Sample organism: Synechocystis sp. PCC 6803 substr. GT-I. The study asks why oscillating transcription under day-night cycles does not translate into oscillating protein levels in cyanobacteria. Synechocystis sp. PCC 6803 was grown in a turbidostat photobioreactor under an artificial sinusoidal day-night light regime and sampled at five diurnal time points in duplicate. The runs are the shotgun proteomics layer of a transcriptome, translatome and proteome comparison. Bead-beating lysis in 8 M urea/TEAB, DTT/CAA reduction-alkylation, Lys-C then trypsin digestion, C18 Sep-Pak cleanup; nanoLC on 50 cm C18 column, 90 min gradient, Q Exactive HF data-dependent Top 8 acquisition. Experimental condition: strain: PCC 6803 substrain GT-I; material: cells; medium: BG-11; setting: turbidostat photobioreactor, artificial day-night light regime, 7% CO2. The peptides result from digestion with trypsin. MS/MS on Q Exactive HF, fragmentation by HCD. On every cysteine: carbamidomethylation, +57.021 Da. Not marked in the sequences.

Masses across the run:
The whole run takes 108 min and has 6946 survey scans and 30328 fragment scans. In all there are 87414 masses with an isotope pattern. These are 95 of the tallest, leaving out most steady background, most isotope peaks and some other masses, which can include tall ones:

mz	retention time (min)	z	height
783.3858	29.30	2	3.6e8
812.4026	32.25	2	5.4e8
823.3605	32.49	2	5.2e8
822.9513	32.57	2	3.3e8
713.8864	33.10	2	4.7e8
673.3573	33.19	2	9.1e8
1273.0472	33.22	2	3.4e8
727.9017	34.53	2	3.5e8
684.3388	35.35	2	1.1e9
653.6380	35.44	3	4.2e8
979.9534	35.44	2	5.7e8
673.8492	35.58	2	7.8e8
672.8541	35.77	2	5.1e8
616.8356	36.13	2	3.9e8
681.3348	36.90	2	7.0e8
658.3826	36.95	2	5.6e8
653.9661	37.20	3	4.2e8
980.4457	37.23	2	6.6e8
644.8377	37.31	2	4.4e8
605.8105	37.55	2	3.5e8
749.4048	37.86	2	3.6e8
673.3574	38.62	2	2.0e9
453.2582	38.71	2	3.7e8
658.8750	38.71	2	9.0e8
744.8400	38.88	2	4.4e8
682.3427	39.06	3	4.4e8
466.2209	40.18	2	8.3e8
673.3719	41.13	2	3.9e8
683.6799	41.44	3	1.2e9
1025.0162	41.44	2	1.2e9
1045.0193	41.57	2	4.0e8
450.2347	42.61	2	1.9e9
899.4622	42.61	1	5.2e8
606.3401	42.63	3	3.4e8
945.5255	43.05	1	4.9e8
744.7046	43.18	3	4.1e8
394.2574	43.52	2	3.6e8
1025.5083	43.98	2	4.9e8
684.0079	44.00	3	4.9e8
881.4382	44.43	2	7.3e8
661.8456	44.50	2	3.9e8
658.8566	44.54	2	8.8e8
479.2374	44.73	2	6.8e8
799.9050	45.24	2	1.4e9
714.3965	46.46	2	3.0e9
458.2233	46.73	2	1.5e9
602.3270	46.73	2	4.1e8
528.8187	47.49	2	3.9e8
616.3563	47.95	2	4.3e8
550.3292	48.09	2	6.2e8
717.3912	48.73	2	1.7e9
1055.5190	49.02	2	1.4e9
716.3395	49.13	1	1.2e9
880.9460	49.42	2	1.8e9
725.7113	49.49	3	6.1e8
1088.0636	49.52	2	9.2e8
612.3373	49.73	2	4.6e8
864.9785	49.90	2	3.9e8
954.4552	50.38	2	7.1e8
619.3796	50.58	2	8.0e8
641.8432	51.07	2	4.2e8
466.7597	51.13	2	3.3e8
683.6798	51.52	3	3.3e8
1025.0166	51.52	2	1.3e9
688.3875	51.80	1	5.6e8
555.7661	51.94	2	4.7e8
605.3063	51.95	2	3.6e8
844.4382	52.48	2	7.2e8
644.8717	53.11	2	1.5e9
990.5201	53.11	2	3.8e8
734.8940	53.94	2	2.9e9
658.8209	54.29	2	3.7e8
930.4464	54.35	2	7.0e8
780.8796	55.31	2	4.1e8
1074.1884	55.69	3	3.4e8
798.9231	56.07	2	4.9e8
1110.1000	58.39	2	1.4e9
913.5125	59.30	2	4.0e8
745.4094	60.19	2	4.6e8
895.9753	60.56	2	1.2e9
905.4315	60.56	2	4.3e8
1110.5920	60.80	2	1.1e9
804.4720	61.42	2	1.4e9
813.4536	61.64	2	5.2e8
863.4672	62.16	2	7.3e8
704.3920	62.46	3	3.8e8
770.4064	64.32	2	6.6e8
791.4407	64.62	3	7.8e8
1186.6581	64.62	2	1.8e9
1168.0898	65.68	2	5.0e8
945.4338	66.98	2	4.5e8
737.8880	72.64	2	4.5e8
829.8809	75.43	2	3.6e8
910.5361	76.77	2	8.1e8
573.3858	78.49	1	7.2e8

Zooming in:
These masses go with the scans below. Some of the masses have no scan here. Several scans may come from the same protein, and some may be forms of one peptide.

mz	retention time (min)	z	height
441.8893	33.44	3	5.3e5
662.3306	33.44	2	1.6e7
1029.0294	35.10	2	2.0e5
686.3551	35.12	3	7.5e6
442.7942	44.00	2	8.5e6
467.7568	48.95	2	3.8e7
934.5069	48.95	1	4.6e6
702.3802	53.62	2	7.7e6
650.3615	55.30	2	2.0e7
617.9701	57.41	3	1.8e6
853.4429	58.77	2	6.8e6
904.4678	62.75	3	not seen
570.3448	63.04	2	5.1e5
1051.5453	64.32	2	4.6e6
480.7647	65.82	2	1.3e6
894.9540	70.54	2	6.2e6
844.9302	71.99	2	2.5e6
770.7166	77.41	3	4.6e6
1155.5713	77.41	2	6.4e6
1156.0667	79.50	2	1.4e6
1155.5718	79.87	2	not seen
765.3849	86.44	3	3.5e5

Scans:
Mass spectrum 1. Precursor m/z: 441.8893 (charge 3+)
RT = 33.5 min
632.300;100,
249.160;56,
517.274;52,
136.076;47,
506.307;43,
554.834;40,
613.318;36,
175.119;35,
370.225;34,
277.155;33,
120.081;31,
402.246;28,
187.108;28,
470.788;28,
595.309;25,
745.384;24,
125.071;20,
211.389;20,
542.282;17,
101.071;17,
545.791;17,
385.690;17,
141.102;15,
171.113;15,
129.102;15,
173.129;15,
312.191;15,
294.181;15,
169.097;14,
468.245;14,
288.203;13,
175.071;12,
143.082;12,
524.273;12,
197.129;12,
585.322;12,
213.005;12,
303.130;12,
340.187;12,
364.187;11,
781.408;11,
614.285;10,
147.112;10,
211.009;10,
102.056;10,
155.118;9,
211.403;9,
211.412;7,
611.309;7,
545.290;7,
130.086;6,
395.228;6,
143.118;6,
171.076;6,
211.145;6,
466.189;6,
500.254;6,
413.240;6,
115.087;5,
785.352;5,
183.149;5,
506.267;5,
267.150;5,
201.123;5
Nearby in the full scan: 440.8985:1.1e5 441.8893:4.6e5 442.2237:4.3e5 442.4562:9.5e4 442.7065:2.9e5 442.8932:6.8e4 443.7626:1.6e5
Marked peaks:
632.30: y5
249.16: a2
517.27: y4
136.08: immonium Y
175.12: y1
277.16: b2
402.25: y3
745.38: y6
101.07: immonium Q
288.20: y2
303.13: int(SSQ)
364.19: b3
614.29: y5-18
Hits: {"YISSQLDDNIR": "almost certain"}
Protein: peptidylprolyl isomerase (slr0208, Q55780)

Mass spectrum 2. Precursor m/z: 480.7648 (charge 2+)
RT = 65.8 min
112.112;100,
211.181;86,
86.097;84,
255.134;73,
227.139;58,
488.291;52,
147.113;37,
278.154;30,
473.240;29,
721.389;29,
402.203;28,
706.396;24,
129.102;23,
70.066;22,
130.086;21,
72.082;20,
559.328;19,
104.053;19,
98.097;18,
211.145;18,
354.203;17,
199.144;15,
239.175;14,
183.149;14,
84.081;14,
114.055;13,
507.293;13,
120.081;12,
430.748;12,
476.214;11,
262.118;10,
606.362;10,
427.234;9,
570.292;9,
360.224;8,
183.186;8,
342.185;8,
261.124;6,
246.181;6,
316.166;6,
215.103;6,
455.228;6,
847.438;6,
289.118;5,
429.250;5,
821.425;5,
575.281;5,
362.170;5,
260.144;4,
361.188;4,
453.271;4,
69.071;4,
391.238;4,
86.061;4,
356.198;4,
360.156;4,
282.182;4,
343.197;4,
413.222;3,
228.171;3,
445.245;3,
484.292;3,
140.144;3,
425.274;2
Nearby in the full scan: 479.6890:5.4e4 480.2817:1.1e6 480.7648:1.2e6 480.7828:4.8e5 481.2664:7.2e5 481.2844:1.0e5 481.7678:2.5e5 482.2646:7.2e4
Marked peaks:
112.11: a1
86.10: immonium L/I
255.13: b2
227.14: a2
488.29: y4
147.11: y1
278.15: y2
473.24: b4
402.20: b3
706.40: y6
129.10: y1-18
70.07: immonium P
130.09: y1-17
559.33: y5
104.05: immonium M
211.15: int(PL)
183.15: int(PL-28)
84.08: immonium K-17
120.08: immonium F
570.29: b5
342.19: int(PLM)
261.12: y2-17
316.17: int(FAP)
455.23: b4-18
429.25: int(FAPL)
821.43: y7
260.14: y2-18
391.24: y3
282.18: int(APL)
413.22: int(APLM)
445.25: a4
Hits: {"[Delta:H(2)C(2)]-IDFAPLMK": "highly likely"}
Protein: Transcription regulator LexA (lexA, P73722)

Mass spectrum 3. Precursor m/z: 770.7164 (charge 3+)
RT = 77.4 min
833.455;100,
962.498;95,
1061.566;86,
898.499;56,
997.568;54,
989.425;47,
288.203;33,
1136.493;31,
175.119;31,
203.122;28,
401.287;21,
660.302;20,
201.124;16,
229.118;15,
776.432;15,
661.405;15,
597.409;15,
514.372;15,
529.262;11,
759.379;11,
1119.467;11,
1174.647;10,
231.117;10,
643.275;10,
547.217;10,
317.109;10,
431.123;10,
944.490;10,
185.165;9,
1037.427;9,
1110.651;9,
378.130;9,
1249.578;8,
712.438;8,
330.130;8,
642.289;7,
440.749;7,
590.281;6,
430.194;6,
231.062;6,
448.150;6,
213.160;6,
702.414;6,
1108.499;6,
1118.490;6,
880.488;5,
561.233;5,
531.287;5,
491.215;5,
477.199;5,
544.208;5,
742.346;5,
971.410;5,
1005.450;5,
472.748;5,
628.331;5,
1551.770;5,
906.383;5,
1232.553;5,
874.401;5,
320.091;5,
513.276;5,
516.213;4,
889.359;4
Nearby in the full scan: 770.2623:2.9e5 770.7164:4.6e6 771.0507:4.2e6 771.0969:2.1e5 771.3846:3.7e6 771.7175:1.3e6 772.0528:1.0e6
Marked peaks:
833.46: y7
962.50: y8
1061.57: y9
898.50: y8-64
997.57: y9-64
989.43: b9
288.20: y2
1136.49: b10
175.12: y1
203.12: a2
401.29: y3
660.30: b6
201.12: int(DL-28)
229.12: int(DL)
776.43: y6
661.41: y5
597.41: y5-64
514.37: y4
1119.47: b10-17
1174.65: y10
231.12: b2
643.28: b6-17
547.22: b5
317.11: int(SND)
944.49: y8-18
185.17: int(LV-28)
1110.65: y10-64
378.13: int(DDF)
1249.58: b11
712.44: y6-64
330.13: int(VDD)
642.29: b6-18
430.19: int(SNDL)
231.06: int(DD)
448.15: int(MSND)
213.16: int(LV)
1108.50: a10
1118.49: b10-18
531.29: y9^2
491.22: int(DDFI)
477.20: int(VDDF)
742.35: b7-17
971.41: b9-18
472.75: y8-18^2
1551.77: y13
1232.55: b11-17
874.40: b8
320.09: int(GDM[Oxidation])
Hits: {"VMSNDLVDDFIVEGDM[Oxidation]LILR": "almost certain"}
Protein: Transcription regulator LexA (lexA, P73722)

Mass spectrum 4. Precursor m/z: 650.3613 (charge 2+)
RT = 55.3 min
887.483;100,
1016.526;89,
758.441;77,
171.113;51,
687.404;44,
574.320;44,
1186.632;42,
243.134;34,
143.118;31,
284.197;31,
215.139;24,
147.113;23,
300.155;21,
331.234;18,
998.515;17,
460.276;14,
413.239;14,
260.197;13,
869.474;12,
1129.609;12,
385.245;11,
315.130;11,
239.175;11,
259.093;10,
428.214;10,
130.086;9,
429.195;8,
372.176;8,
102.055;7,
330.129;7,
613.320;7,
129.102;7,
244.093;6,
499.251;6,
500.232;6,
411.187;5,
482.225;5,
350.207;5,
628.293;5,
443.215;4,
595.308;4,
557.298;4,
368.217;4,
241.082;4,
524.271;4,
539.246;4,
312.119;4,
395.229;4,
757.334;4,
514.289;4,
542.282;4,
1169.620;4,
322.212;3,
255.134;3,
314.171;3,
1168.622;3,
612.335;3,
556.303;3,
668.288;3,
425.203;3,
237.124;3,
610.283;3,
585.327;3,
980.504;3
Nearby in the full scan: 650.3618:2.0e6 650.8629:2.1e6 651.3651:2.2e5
Marked peaks:
887.48: y8
1016.53: y9
758.44: y7
171.11: b2
687.40: y6
574.32: y5
1186.63: y11
243.13: int(LE)
143.12: a2
284.20: b3
215.14: int(LE-28)
147.11: y1
300.16: int(GLE)
331.23: y3
998.52: y9-18
460.28: y4
413.24: b4
260.20: y2
869.47: y8-18
1129.61: y10
385.25: a4
315.13: int(NEA)
259.09: int(EE)
428.21: int(EALN)
130.09: y1-17
429.20: int(GLEE)
372.18: int(LEE)
102.06: immonium E
330.13: int(EEA)
613.32: b6
129.10: y1-18
244.09: int(NE)
443.22: int(LEEA)
595.31: b6-18
557.30: y5-17
241.08: int(EE-18)
524.27: b5-18
312.12: int(EEA-18)
395.23: b4-18
514.29: a5
542.28: b5
1169.62: y11-18 13C
314.17: int(EAL)
1168.62: y11-18
556.30: y5-18
585.33: a6
Hits: {"LGLEEALNEALK": "almost certain"}
Protein: Methionine synthase (metH, Q55786)

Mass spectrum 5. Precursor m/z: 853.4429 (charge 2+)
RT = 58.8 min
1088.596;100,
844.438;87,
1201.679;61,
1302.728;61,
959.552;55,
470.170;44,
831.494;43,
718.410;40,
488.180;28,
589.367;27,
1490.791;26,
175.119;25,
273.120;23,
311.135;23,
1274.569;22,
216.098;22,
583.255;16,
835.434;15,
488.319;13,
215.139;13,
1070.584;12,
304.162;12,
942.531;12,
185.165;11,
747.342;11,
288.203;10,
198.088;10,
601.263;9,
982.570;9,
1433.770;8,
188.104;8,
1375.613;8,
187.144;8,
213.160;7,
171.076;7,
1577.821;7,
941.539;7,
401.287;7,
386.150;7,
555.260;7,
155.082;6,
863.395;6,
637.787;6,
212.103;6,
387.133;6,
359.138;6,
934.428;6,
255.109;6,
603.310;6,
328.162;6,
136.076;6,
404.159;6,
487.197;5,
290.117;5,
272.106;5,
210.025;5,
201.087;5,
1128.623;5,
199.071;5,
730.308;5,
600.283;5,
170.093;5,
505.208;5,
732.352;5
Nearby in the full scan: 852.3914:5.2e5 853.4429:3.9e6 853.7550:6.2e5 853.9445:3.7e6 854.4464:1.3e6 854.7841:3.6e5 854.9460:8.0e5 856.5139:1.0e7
Marked peaks:
1088.60: y9
844.44: p-18^2
1201.68: y10
1302.73: y11
959.55: y8
831.49: y7
718.41: y6
488.18: b5-17
589.37: y5
1490.79: y13
175.12: y1
273.12: b3
216.10: b2
488.32: y4
215.14: int(TL)
1070.58: y9-18
942.53: y8-17
747.34: b7
288.20: y2
198.09: b2-18
601.26: b6-17
1433.77: y12
188.10: a2
187.14: int(TL-28)
1577.82: y14
941.54: y8-18
401.29: y3
386.15: b4-18
387.13: b4-17
255.11: b3-18
404.16: b4
487.20: b5-18
290.12: int(GMT)
272.11: int(GMT-18)
199.07: b2-17
730.31: b7-17
600.28: b6-18
505.21: b5
Hits: {"QSGMTLEQLETSILR": "almost certain"}
Protein: peptidylprolyl isomerase (slr0208, Q55780)
Probably mixed in: VIDSDGAQLGIITPNEAMEIADER, charge 3, m/z 853.09; its peaks: b2 213.16, y2 304.16, y5 603.31, y6 732.35, y7 863.40, y8 934.43, y11 1274.57, y12 1375.61

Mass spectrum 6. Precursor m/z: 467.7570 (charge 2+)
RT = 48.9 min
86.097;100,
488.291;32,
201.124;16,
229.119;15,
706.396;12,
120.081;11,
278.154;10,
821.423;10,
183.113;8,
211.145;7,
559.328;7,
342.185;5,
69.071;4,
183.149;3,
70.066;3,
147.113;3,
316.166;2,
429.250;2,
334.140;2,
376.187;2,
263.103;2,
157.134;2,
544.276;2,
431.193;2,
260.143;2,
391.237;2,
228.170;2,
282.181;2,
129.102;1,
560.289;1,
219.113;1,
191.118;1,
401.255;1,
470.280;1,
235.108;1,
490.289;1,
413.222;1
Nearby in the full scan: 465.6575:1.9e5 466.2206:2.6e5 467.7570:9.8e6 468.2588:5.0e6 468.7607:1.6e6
Against scan 2, this peptide measures about 26.02 Da lighter. Recurring here: scan 2's y1, y2, y3, y4, y5, y6 and y7. Moved by the same mass: that scan's b2 to 229.12, b3 to 376.19, b5 to 544.28.
Marked peaks:
86.10: immonium L/I
488.29: y4
201.12: a2
229.12: b2
706.40: y6
120.08: immonium F
278.15: y2
821.42: y7
211.15: int(PL)
559.33: y5
342.19: int(PLM)
183.15: int(PL-28)
70.07: immonium P
147.11: y1
316.17: int(FAP)
429.25: int(FAPL)
334.14: int(DFA)
376.19: b3
263.10: int(DF)
544.28: b5
431.19: int(DFAP)
260.14: y2-18
391.24: y3
282.18: int(APL)
129.10: y1-18
219.11: int(FA)
191.12: int(FA-28)
470.28: y4-18
235.11: int(DF-28)
413.22: int(APLM)
Hits: {"IDFAPLMK": "almost certain"}
Protein: Transcription regulator LexA (lexA, P73722)

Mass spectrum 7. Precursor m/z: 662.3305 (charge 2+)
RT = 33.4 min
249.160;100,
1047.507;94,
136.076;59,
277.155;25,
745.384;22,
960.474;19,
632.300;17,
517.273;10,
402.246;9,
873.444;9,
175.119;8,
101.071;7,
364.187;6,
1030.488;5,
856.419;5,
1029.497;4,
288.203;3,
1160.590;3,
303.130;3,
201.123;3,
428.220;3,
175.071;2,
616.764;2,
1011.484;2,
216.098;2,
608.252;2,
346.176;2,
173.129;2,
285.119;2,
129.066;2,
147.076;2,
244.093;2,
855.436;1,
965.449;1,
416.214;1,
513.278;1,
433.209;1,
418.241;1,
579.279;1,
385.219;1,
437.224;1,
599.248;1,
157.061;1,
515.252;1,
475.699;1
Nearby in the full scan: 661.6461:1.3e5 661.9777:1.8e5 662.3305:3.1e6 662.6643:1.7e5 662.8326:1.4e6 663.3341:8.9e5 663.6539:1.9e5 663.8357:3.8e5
Same neutral mass as scan 1, at another charge and at about the same time. Recurring here: scan 1's b2, b3, y1, y2, y3, y4, y5 and y6.
Marked peaks:
249.16: a2
1047.51: y9
136.08: immonium Y
277.16: b2
745.38: y6
960.47: y8
632.30: y5
517.27: y4
402.25: y3
873.44: y7
175.12: y1
101.07: immonium Q
364.19: b3
1030.49: y9-17
856.42: y7-17
1029.50: y9-18
288.20: y2
1160.59: y10
303.13: int(SSQ)
201.12: int(IS)
428.22: y7-18^2
175.07: int(SS)
216.10: int(SQ)
346.18: b3-18
173.13: int(IS-28)
285.12: int(SSQ-18)
147.08: int(SS-28)
855.44: y7-18
416.21: int(ISSQ)
433.21: b4-18
579.28: b5
385.22: y3-17
437.22: y7^2
157.06: int(SS-18)
515.25: y9-18^2
Hits: {"YISSQLDDNIR": "almost certain"}
Protein: peptidylprolyl isomerase (slr0208, Q55780)

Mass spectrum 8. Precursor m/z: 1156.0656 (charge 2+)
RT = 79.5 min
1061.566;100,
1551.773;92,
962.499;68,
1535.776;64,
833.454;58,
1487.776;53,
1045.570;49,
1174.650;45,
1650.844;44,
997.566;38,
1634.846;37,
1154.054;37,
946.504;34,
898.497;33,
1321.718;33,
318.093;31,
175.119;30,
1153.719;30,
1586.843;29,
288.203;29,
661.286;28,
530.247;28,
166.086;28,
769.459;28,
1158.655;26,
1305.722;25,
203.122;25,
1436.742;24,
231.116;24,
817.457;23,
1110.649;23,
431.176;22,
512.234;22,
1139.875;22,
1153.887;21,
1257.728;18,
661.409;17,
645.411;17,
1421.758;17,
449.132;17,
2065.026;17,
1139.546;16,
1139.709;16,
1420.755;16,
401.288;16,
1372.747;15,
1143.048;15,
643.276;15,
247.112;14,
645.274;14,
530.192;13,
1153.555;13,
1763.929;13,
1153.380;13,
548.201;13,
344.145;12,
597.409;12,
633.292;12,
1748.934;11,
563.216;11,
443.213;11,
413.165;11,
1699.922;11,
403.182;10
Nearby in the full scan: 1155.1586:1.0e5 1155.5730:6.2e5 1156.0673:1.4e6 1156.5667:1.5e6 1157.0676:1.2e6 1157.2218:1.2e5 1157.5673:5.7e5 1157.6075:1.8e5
Compared with scan 3, this peptide measures about 0.99 Da heavier. The peaks in common include scan 3's y2, y3, y5, y7, y8, y9, y10 and y13. Shifted by that mass: that scan's b5 to 548.20, b6 to 661.29.
Marked peaks:
1061.57: y9
1551.77: y13
962.50: y8
833.45: y7
1487.78: y13-64
1174.65: y10
1650.84: y14
997.57: y9-64
898.50: y8-64
1321.72: y11
318.09: int(SN[Deamidated]D)
175.12: y1
1586.84: y14-64
288.20: y2
661.29: b6
769.46: y7-64
203.12: a2
1436.74: y12
231.12: b2
1110.65: y10-64
431.18: int(SN[Deamidated]DL)
1257.73: y11-64
661.41: y5
449.13: int(MSN[Deamidated]D)
401.29: y3
1372.75: y12-64
643.28: b6-18
530.19: b5-18
1763.93: y15
548.20: b5
344.15: int(N[Deamidated]DL)
597.41: y5-64
633.29: a6
443.21: int(N[Deamidated]DLV)
1699.92: y15-64
Hits: {"VMSN[Deamidated]DLVDDFIVEGDM[Oxidation]LILR": "highly likely"}
Protein: Transcription regulator LexA (lexA, P73722)

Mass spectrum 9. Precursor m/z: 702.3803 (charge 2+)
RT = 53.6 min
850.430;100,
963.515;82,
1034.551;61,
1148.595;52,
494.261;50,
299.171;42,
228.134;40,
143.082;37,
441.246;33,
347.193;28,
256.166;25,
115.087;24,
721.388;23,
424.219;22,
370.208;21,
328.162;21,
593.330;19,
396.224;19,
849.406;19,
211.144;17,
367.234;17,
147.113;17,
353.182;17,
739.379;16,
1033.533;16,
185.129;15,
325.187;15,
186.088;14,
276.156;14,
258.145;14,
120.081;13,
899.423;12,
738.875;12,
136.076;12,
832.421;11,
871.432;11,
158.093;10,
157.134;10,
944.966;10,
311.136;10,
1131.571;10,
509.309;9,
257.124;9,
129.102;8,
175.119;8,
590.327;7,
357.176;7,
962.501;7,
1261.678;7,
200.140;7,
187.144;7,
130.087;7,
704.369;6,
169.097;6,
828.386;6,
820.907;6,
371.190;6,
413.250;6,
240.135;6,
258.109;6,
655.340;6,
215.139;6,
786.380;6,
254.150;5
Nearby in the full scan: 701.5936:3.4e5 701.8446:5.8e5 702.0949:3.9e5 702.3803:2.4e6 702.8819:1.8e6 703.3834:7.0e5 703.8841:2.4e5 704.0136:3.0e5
Marked peaks:
850.43: y7
963.52: y8
1034.55: y9
1148.60: y10
494.26: y4
299.17: int(ALN)
228.13: int(LN)
143.08: b2
441.25: b5
347.19: y3
256.17: b3
115.09: a2
721.39: y6
424.22: b5-17
370.21: b4
593.33: y5
147.11: y1
353.18: b4-17
185.13: int(AL)
186.09: int(NA)
276.16: y2
258.15: y2-18
120.08: immonium F
832.42: y7-18
158.09: int(NA-28)
157.13: int(AL-28)
1131.57: y10-17
129.10: y1-18
357.18: int(EQV)
1261.68: y11
200.14: int(LN-28)
130.09: y1-17
371.19: int(IEQ)
413.25: a5
258.11: int(EQ)
Hits: {"AALNAIEQVFAEK": "almost certain"}
Protein: Methionine synthase (metH, Q55786)

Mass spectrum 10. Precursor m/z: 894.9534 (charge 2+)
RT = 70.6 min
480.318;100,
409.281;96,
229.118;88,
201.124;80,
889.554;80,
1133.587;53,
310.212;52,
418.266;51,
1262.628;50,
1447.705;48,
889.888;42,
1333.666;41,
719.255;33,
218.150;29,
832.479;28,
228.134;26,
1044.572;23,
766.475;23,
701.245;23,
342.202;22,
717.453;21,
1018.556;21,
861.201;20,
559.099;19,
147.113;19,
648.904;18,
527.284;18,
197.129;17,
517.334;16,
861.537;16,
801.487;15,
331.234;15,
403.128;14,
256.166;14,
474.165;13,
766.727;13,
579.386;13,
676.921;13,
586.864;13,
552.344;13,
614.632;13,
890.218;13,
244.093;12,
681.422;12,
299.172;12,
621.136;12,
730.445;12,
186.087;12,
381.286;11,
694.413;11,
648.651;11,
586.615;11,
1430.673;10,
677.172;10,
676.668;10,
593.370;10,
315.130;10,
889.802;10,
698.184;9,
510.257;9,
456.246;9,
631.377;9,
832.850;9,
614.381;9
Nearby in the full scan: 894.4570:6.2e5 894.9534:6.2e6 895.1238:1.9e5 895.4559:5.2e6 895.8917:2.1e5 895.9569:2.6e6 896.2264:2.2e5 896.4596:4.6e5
Marked peaks:
229.12: b2
201.12: a2
1133.59: y10
418.27: y4
1262.63: y11
1447.71: y13
1333.67: y12
218.15: y2
832.48: y8
228.13: int(LN)
342.20: b3
717.45: y7
1018.56: y9
147.11: y1
527.28: b5
517.33: y5
331.23: y3
299.17: int(LNA)
186.09: int(NA)
1430.67: y13-17
315.13: int(NAE)
510.26: b5-17
456.25: b4
Hits: {"DLLNAEDWDSLVSLAK": "almost certain"}
Protein: Methionine synthase (metH, Q55786)

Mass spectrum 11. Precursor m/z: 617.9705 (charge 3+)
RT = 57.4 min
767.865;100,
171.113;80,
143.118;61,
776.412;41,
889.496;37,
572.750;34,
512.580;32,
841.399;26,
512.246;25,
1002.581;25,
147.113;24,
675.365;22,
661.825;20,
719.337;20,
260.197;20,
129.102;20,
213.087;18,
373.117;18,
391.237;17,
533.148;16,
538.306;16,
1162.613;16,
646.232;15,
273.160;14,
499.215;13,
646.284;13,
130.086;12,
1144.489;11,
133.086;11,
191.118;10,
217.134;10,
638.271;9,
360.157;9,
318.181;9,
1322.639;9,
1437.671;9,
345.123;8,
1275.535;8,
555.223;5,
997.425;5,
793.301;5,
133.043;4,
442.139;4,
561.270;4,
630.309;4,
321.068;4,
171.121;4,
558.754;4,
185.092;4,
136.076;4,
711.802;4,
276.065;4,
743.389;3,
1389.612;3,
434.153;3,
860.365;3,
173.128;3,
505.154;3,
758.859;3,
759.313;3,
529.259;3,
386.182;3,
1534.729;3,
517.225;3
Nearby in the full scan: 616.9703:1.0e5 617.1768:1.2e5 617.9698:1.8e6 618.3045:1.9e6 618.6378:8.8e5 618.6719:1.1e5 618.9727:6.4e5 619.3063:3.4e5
Marked peaks:
767.87: y12^2
171.11: b2
143.12: a2
776.41: y6
889.50: y7
841.40: y13^2
512.25: b5-18
1002.58: y8
147.11: y1
675.37: y5
661.83: y10^2
719.34: y11^2
260.20: y2
129.10: y1-18
213.09: int(PD)
373.12: int(PDC)
391.24: y3
533.15: int(PDCC)
538.31: y4
1162.61: y9
646.23: int(PDCCI)
130.09: y1-17
360.16: int(FPD)
318.18: b3
1322.64: y10
1437.67: y11
133.04: immonium C(cam)
561.27: y13^3
321.07: int(CC)
185.09: int(PD-28)
276.07: int(DC)
434.15: int(CCI)
758.86: y12-18^2
759.31: int(PDCCIL)
529.26: int(HFML)
386.18: int(THF)
1534.73: y12
517.23: int(THFM)
Hits: {"VAFPDCCILTHFMLK": "almost certain"}
Protein: Adenylosuccinate lyase (purB, P74384)

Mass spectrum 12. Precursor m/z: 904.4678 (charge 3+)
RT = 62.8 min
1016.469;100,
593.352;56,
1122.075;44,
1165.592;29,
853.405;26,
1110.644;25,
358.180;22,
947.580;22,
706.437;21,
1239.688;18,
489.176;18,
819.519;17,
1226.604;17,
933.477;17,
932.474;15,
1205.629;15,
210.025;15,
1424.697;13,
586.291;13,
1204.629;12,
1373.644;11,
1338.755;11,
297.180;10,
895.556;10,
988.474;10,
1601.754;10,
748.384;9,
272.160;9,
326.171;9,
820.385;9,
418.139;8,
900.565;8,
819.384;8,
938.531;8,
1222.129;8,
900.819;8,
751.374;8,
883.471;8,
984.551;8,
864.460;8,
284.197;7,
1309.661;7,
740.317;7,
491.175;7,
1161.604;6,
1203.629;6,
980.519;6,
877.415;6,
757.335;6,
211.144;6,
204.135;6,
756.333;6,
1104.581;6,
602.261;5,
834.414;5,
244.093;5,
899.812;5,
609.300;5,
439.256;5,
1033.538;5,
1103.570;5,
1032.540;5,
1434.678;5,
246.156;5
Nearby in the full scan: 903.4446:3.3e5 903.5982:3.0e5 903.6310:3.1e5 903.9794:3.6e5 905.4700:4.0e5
Marked peaks:
1016.47: b8
593.35: y5
853.41: b7
1110.64: y9
358.18: int(PLM[Oxidation])
947.58: y8
706.44: y6
1239.69: y10
819.52: y7
1226.60: b10
586.29: int(PLM[Oxidation]VE)
1373.64: b11
1338.76: y11
297.18: y5^2
988.47: a8
1601.75: b13
740.32: b6
211.14: int(PL)
246.16: y2
Hits: {"[Gln->pyro-Glu]-QVREDELYPLM[Oxidation]VEYQLLPHLAR": "almost certain"}
Protein: peptidylprolyl isomerase (slr0208, Q55780)

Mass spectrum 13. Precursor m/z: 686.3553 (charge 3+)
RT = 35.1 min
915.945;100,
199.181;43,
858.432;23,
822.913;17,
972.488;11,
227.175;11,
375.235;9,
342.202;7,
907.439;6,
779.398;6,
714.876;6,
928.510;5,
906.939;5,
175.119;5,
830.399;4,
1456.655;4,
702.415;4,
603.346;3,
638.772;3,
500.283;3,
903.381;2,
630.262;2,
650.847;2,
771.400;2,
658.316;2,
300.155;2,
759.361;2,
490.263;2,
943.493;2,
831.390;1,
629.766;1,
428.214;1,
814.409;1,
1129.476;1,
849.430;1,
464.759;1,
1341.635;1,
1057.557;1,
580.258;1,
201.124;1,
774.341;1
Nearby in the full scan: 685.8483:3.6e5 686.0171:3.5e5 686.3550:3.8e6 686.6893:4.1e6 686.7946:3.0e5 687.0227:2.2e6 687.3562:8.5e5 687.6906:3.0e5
Marked peaks:
915.95: y16^2
199.18: a2
858.43: y15^2
822.91: y14^2
972.49: y17^2
227.18: b2
375.24: y3
342.20: b3
907.44: y16-17^2
779.40: y13^2
714.88: y12^2
928.51: y8
906.94: y16-18^2
175.12: y1
702.42: y6
603.35: y5
650.85: y11^2
300.16: int(IDA)
490.26: y4
849.43: y15-18^2
464.76: y8^2
1057.56: y9
201.12: int(TV)
Hits: {"LIDASEQSREPEVIDTVR": "almost certain"}
Protein: Methionine synthase (metH, Q55786)

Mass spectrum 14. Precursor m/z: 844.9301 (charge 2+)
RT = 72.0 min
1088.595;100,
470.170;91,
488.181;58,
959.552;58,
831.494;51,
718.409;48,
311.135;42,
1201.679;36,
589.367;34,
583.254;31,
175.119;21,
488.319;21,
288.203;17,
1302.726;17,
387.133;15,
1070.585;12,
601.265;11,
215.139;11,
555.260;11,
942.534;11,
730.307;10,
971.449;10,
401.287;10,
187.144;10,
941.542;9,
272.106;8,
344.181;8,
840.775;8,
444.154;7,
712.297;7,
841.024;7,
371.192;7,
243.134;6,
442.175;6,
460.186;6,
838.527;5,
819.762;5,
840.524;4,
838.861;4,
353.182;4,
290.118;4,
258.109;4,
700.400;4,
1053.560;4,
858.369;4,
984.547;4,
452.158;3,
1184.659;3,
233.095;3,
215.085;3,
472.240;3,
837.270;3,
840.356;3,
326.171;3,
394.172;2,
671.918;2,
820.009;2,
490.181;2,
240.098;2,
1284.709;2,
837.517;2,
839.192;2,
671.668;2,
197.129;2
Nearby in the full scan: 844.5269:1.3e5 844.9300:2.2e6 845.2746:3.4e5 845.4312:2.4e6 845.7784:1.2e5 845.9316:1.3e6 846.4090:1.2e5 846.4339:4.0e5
Relative to scan 5, the neutral mass is about 17.03 Da lighter. Shared peaks include that scan's y4, y5, y6, y7, y8, y9, y10 and y11. Shifted by that mass: scan 5's b4 to 387.13, b5 to 488.18, b7 to 730.31.
Marked peaks:
1088.60: y9
470.17: b5-18
488.18: b5
959.55: y8
831.49: y7
718.41: y6
1201.68: y10
589.37: y5
583.25: b6-18
175.12: y1
488.32: y4
288.20: y2
1302.73: y11
387.13: b4
1070.59: y9-18
601.27: b6
215.14: int(TL)
942.53: y8-17
730.31: b7
971.45: b9
401.29: y3
187.14: int(TL-28)
941.54: y8-18
272.11: int(GMT-18)
344.18: int(TLE)
712.30: b7-18
371.19: int(LEQ)
243.13: int(LE)
460.19: a5
353.18: int(LEQ-18)
290.12: int(GMT)
258.11: int(EQ)
700.40: y6-18
858.37: b8
1184.66: y10-17
233.10: int(MT)
215.09: int(MT-18)
472.24: int(TLEQ)
840.36: b8-18
326.17: int(TLE-18)
240.10: int(EQ-18)
1284.71: y11-18
197.13: int(TL-18)
Hits: {"[Gln->pyro-Glu]-QSGMTLEQLETSILR": "almost certain"}
Protein: peptidylprolyl isomerase (slr0208, Q55780)

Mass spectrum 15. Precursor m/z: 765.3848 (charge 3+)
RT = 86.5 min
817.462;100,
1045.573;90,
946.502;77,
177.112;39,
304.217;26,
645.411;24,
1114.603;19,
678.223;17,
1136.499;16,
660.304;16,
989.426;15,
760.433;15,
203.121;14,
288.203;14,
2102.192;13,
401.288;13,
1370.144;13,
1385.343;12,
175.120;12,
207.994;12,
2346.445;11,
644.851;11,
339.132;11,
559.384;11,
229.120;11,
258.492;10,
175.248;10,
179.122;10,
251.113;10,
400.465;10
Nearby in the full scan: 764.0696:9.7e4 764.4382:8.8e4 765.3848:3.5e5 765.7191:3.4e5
Against scan 3, the neutral mass is about 15.99 Da lighter. Recurring here: that scan's b6, b9, b10, y1, y2 and y3. Moved by the same mass: scan 3's y5 to 645.41, y6 to 760.43, y7 to 817.46, y8 to 946.50, y9 to 1045.57.
Marked peaks:
817.46: y7
1045.57: y9
946.50: y8
645.41: y5
1136.50: b10
660.30: b6
989.43: b9
760.43: y6
203.12: a2
288.20: y2
401.29: y3
175.12: y1
644.85: y11-17^2
229.12: int(DL)
Hits: {"VMSNDLVDDFIVEGDMLILR": "almost certain"}
Protein: Transcription regulator LexA (lexA, P73722)

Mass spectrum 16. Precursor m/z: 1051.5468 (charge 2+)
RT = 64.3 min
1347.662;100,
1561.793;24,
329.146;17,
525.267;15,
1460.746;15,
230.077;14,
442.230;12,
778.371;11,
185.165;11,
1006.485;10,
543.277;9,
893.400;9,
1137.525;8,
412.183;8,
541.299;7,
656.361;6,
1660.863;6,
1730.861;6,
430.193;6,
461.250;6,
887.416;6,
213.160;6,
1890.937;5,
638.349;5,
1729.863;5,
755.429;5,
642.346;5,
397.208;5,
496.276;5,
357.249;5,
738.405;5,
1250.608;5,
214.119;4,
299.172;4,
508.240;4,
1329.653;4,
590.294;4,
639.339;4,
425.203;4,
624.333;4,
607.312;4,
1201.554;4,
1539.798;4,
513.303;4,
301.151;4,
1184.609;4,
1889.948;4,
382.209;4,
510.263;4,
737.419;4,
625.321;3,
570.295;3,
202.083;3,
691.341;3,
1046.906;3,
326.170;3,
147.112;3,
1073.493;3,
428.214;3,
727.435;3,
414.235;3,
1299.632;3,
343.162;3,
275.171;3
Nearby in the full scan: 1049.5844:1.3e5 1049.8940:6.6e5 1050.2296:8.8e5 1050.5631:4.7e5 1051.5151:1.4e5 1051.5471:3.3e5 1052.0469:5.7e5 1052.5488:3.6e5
Marked peaks:
1347.66: y11
1561.79: y13
329.15: int(VNN[Deamidated])
1460.75: y12
230.08: int(NN[Deamidated])
442.23: b4
778.37: y6
185.17: a2
1006.49: y8
893.40: y7
1137.53: y9
541.30: b5
1660.86: y14
430.19: int(NN[Deamidated]VT)
461.25: y3
213.16: b2
755.43: b7
642.35: b6
738.41: b7-17
1250.61: y10
214.12: int(VN)
1329.65: y11-18
590.29: y4
425.20: b4-17
624.33: b6-18
513.30: a5
737.42: b7-18
625.32: b6-17
570.30: int(PLMLD)
202.08: int(NN[Deamidated]-28)
691.34: y5
147.11: y1
428.21: int(VNN[Deamidated]V)
727.44: a7
414.24: a4
275.17: y2
Hits: {"LVNN[Deamidated]VTLPLMLDSTEWQK": "about even", "LVN[Deamidated]NVTLPLMLDSTEWQK": "about even"}
Protein: Methionine synthase (metH, Q55786)

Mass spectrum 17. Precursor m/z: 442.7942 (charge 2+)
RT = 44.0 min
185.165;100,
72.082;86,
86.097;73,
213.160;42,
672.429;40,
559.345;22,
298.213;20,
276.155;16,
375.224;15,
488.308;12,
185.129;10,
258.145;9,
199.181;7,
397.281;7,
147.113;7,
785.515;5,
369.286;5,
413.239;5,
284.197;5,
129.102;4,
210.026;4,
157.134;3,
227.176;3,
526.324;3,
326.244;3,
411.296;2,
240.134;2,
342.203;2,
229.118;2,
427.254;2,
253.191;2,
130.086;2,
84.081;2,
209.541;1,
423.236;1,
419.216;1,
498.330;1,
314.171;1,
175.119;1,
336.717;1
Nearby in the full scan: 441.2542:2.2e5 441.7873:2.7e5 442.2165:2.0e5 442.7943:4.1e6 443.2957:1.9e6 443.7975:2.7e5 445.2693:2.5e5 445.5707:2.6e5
Marked peaks:
185.17: a2
72.08: immonium V
86.10: immonium L/I
213.16: b2
672.43: y6
559.35: y5
298.21: int(LLA)
276.16: y2
375.22: y3
488.31: y4
185.13: int(LA)
258.15: y2-18
199.18: int(LL-28)
397.28: b4
147.11: y1
785.52: y7
369.29: a4
413.24: int(ALVE)
284.20: int(ALV)
129.10: y1-18
157.13: int(LA-28)
227.18: int(LL)
326.24: b3
411.30: int(LLAL)
342.20: int(LVE)
229.12: int(VE)
130.09: y1-17
84.08: immonium K-17
336.72: y6^2
Hits: {"VLLALVEK": "almost certain"}
Protein: Adenylosuccinate lyase (purB, P74384)

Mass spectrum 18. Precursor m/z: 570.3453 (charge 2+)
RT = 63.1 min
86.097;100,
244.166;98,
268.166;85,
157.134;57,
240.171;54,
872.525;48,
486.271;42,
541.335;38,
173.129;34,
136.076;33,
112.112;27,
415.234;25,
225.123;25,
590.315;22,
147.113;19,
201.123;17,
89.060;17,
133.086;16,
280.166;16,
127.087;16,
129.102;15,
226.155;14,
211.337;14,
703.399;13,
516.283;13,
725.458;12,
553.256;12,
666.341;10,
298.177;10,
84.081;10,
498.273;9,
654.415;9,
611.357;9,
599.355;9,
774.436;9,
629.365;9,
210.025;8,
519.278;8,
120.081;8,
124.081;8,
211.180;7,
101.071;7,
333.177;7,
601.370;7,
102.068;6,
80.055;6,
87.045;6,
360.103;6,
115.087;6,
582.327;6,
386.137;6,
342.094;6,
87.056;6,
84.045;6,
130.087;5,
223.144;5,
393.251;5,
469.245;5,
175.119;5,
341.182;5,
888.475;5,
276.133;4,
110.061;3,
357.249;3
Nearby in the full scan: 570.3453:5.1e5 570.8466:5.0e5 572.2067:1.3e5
Marked peaks:
86.10: immonium L/I
244.17: y2
268.17: b2
240.17: a2
872.53: y8
486.27: b4
541.34: y5
173.13: int(SI-28)
112.11: a1
415.23: b3
147.11: y1
201.12: int(SI)
280.17: int(LPS-18)
129.10: y1-18
226.16: y2-18
725.46: y7
298.18: int(LPS)
84.08: immonium K-17
654.42: y6
599.36: b5
120.08: immonium F
101.07: immonium Q
582.33: b5-17
84.05: immonium Q-17
130.09: y1-17
469.25: b4-17
276.13: int(QF)
357.25: y3
Hits: {"[Delta:H(2)C(2)]-IQFALPSIPK": "highly likely"}
Protein: peptidylprolyl isomerase (slr0208, Q55780)

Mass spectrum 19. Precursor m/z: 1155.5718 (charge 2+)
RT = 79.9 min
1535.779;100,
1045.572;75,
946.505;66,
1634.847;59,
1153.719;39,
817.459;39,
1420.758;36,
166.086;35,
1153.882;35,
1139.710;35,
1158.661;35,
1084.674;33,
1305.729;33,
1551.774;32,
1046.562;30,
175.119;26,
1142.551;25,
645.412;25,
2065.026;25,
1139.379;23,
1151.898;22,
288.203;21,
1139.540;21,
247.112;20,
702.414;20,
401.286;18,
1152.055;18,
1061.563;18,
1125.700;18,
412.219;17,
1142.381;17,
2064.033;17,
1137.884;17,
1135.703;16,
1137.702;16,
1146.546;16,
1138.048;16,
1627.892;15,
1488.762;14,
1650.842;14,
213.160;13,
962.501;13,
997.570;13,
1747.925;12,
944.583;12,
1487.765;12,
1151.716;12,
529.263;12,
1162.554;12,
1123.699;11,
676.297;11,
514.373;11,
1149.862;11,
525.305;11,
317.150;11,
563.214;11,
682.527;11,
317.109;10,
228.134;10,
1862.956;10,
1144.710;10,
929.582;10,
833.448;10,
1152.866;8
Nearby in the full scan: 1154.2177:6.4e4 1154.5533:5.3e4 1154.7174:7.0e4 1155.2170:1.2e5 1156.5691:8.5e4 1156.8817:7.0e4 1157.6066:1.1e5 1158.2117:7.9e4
Same neutral mass as scan 3, at another charge, but 2 min later. A modification may sit on another residue here, which would move the fragments between the two sites. Recurring here: that scan's y1, y2, y3 and y4.
Marked peaks:
1535.78: y13
1045.57: y9
946.51: y8
1634.85: y14
817.46: y7
1420.76: y12
1158.66: y10
1305.73: y11
175.12: y1
645.41: y5
2065.03: y18 13C
288.20: y2
247.11: b2
401.29: y3
2064.03: y18
213.16: int(LV)
1747.93: y15
676.30: b6
514.37: y4
563.21: b5
317.11: int(SND)
1862.96: y16
Hits: {"VM[Oxidation]SNDLVDDFIVEGDMLILR": "almost certain"}
Protein: Transcription regulator LexA (lexA, P73722)

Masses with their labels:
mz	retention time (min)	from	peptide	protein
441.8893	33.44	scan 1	YISSQLDDNIR	peptidylprolyl isomerase (Q55780)
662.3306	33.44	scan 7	YISSQLDDNIR	peptidylprolyl isomerase (Q55780)
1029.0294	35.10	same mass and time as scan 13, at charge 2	LIDASEQSREPEVIDTVR	metH
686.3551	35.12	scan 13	LIDASEQSREPEVIDTVR	metH
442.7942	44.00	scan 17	VLLALVEK	purB
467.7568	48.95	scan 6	IDFAPLMK	lexA
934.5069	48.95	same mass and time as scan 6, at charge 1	IDFAPLMK	lexA
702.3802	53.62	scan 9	AALNAIEQVFAEK	metH
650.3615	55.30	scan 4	LGLEEALNEALK	metH
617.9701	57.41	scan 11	VAFPDCCILTHFMLK	purB
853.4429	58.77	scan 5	QSGMTLEQLETSILR	peptidylprolyl isomerase (Q55780)
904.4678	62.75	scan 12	[Gln->pyro-Glu]-QVREDELYPLM[Oxidation]VEYQLLPHLAR	peptidylprolyl isomerase (Q55780)
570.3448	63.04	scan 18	[Delta:H(2)C(2)]-IQFALPSIPK	peptidylprolyl isomerase (Q55780)
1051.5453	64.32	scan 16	LVNN[Deamidated]VTLPLMLDSTEWQK (site uncertain)	metH
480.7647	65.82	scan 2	[Delta:H(2)C(2)]-IDFAPLMK	lexA
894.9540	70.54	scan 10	DLLNAEDWDSLVSLAK	metH
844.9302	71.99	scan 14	[Gln->pyro-Glu]-QSGMTLEQLETSILR	peptidylprolyl isomerase (Q55780)
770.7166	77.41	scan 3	VMSNDLVDDFIVEGDM[Oxidation]LILR	lexA
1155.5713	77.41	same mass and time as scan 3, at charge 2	VMSNDLVDDFIVEGDM[Oxidation]LILR	lexA
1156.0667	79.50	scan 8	VMSN[Deamidated]DLVDDFIVEGDM[Oxidation]LILR	lexA
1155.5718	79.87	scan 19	VM[Oxidation]SNDLVDDFIVEGDMLILR	lexA
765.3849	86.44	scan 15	VMSNDLVDDFIVEGDMLILR	lexA

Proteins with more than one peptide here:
- Scans 1, 5, 7, 12, 14 and 18: 4 peptides of peptidylprolyl isomerase (slr0208, Q55780). These scans cover residues 11-32, 75-89, 207-217 and 237-246 of its 259 residues.
- Scans 2, 3, 6, 8, 15 and 19: 2 peptides of Transcription regulator LexA (lexA, P73722). These scans cover residues 98-105 and 114-133 of its 203 residues.
- Scans 4, 9, 10, 13 and 16: 5 peptides of Methionine synthase (metH, Q55786). These scans cover residues 173-185, 357-372, 404-421, 652-663 and 892-909 of its 1195 residues.
- Scans 11 and 17: 2 peptides of Adenylosuccinate lyase (purB, P74384). These scans cover residues 311-325 and 357-364 of its 431 residues.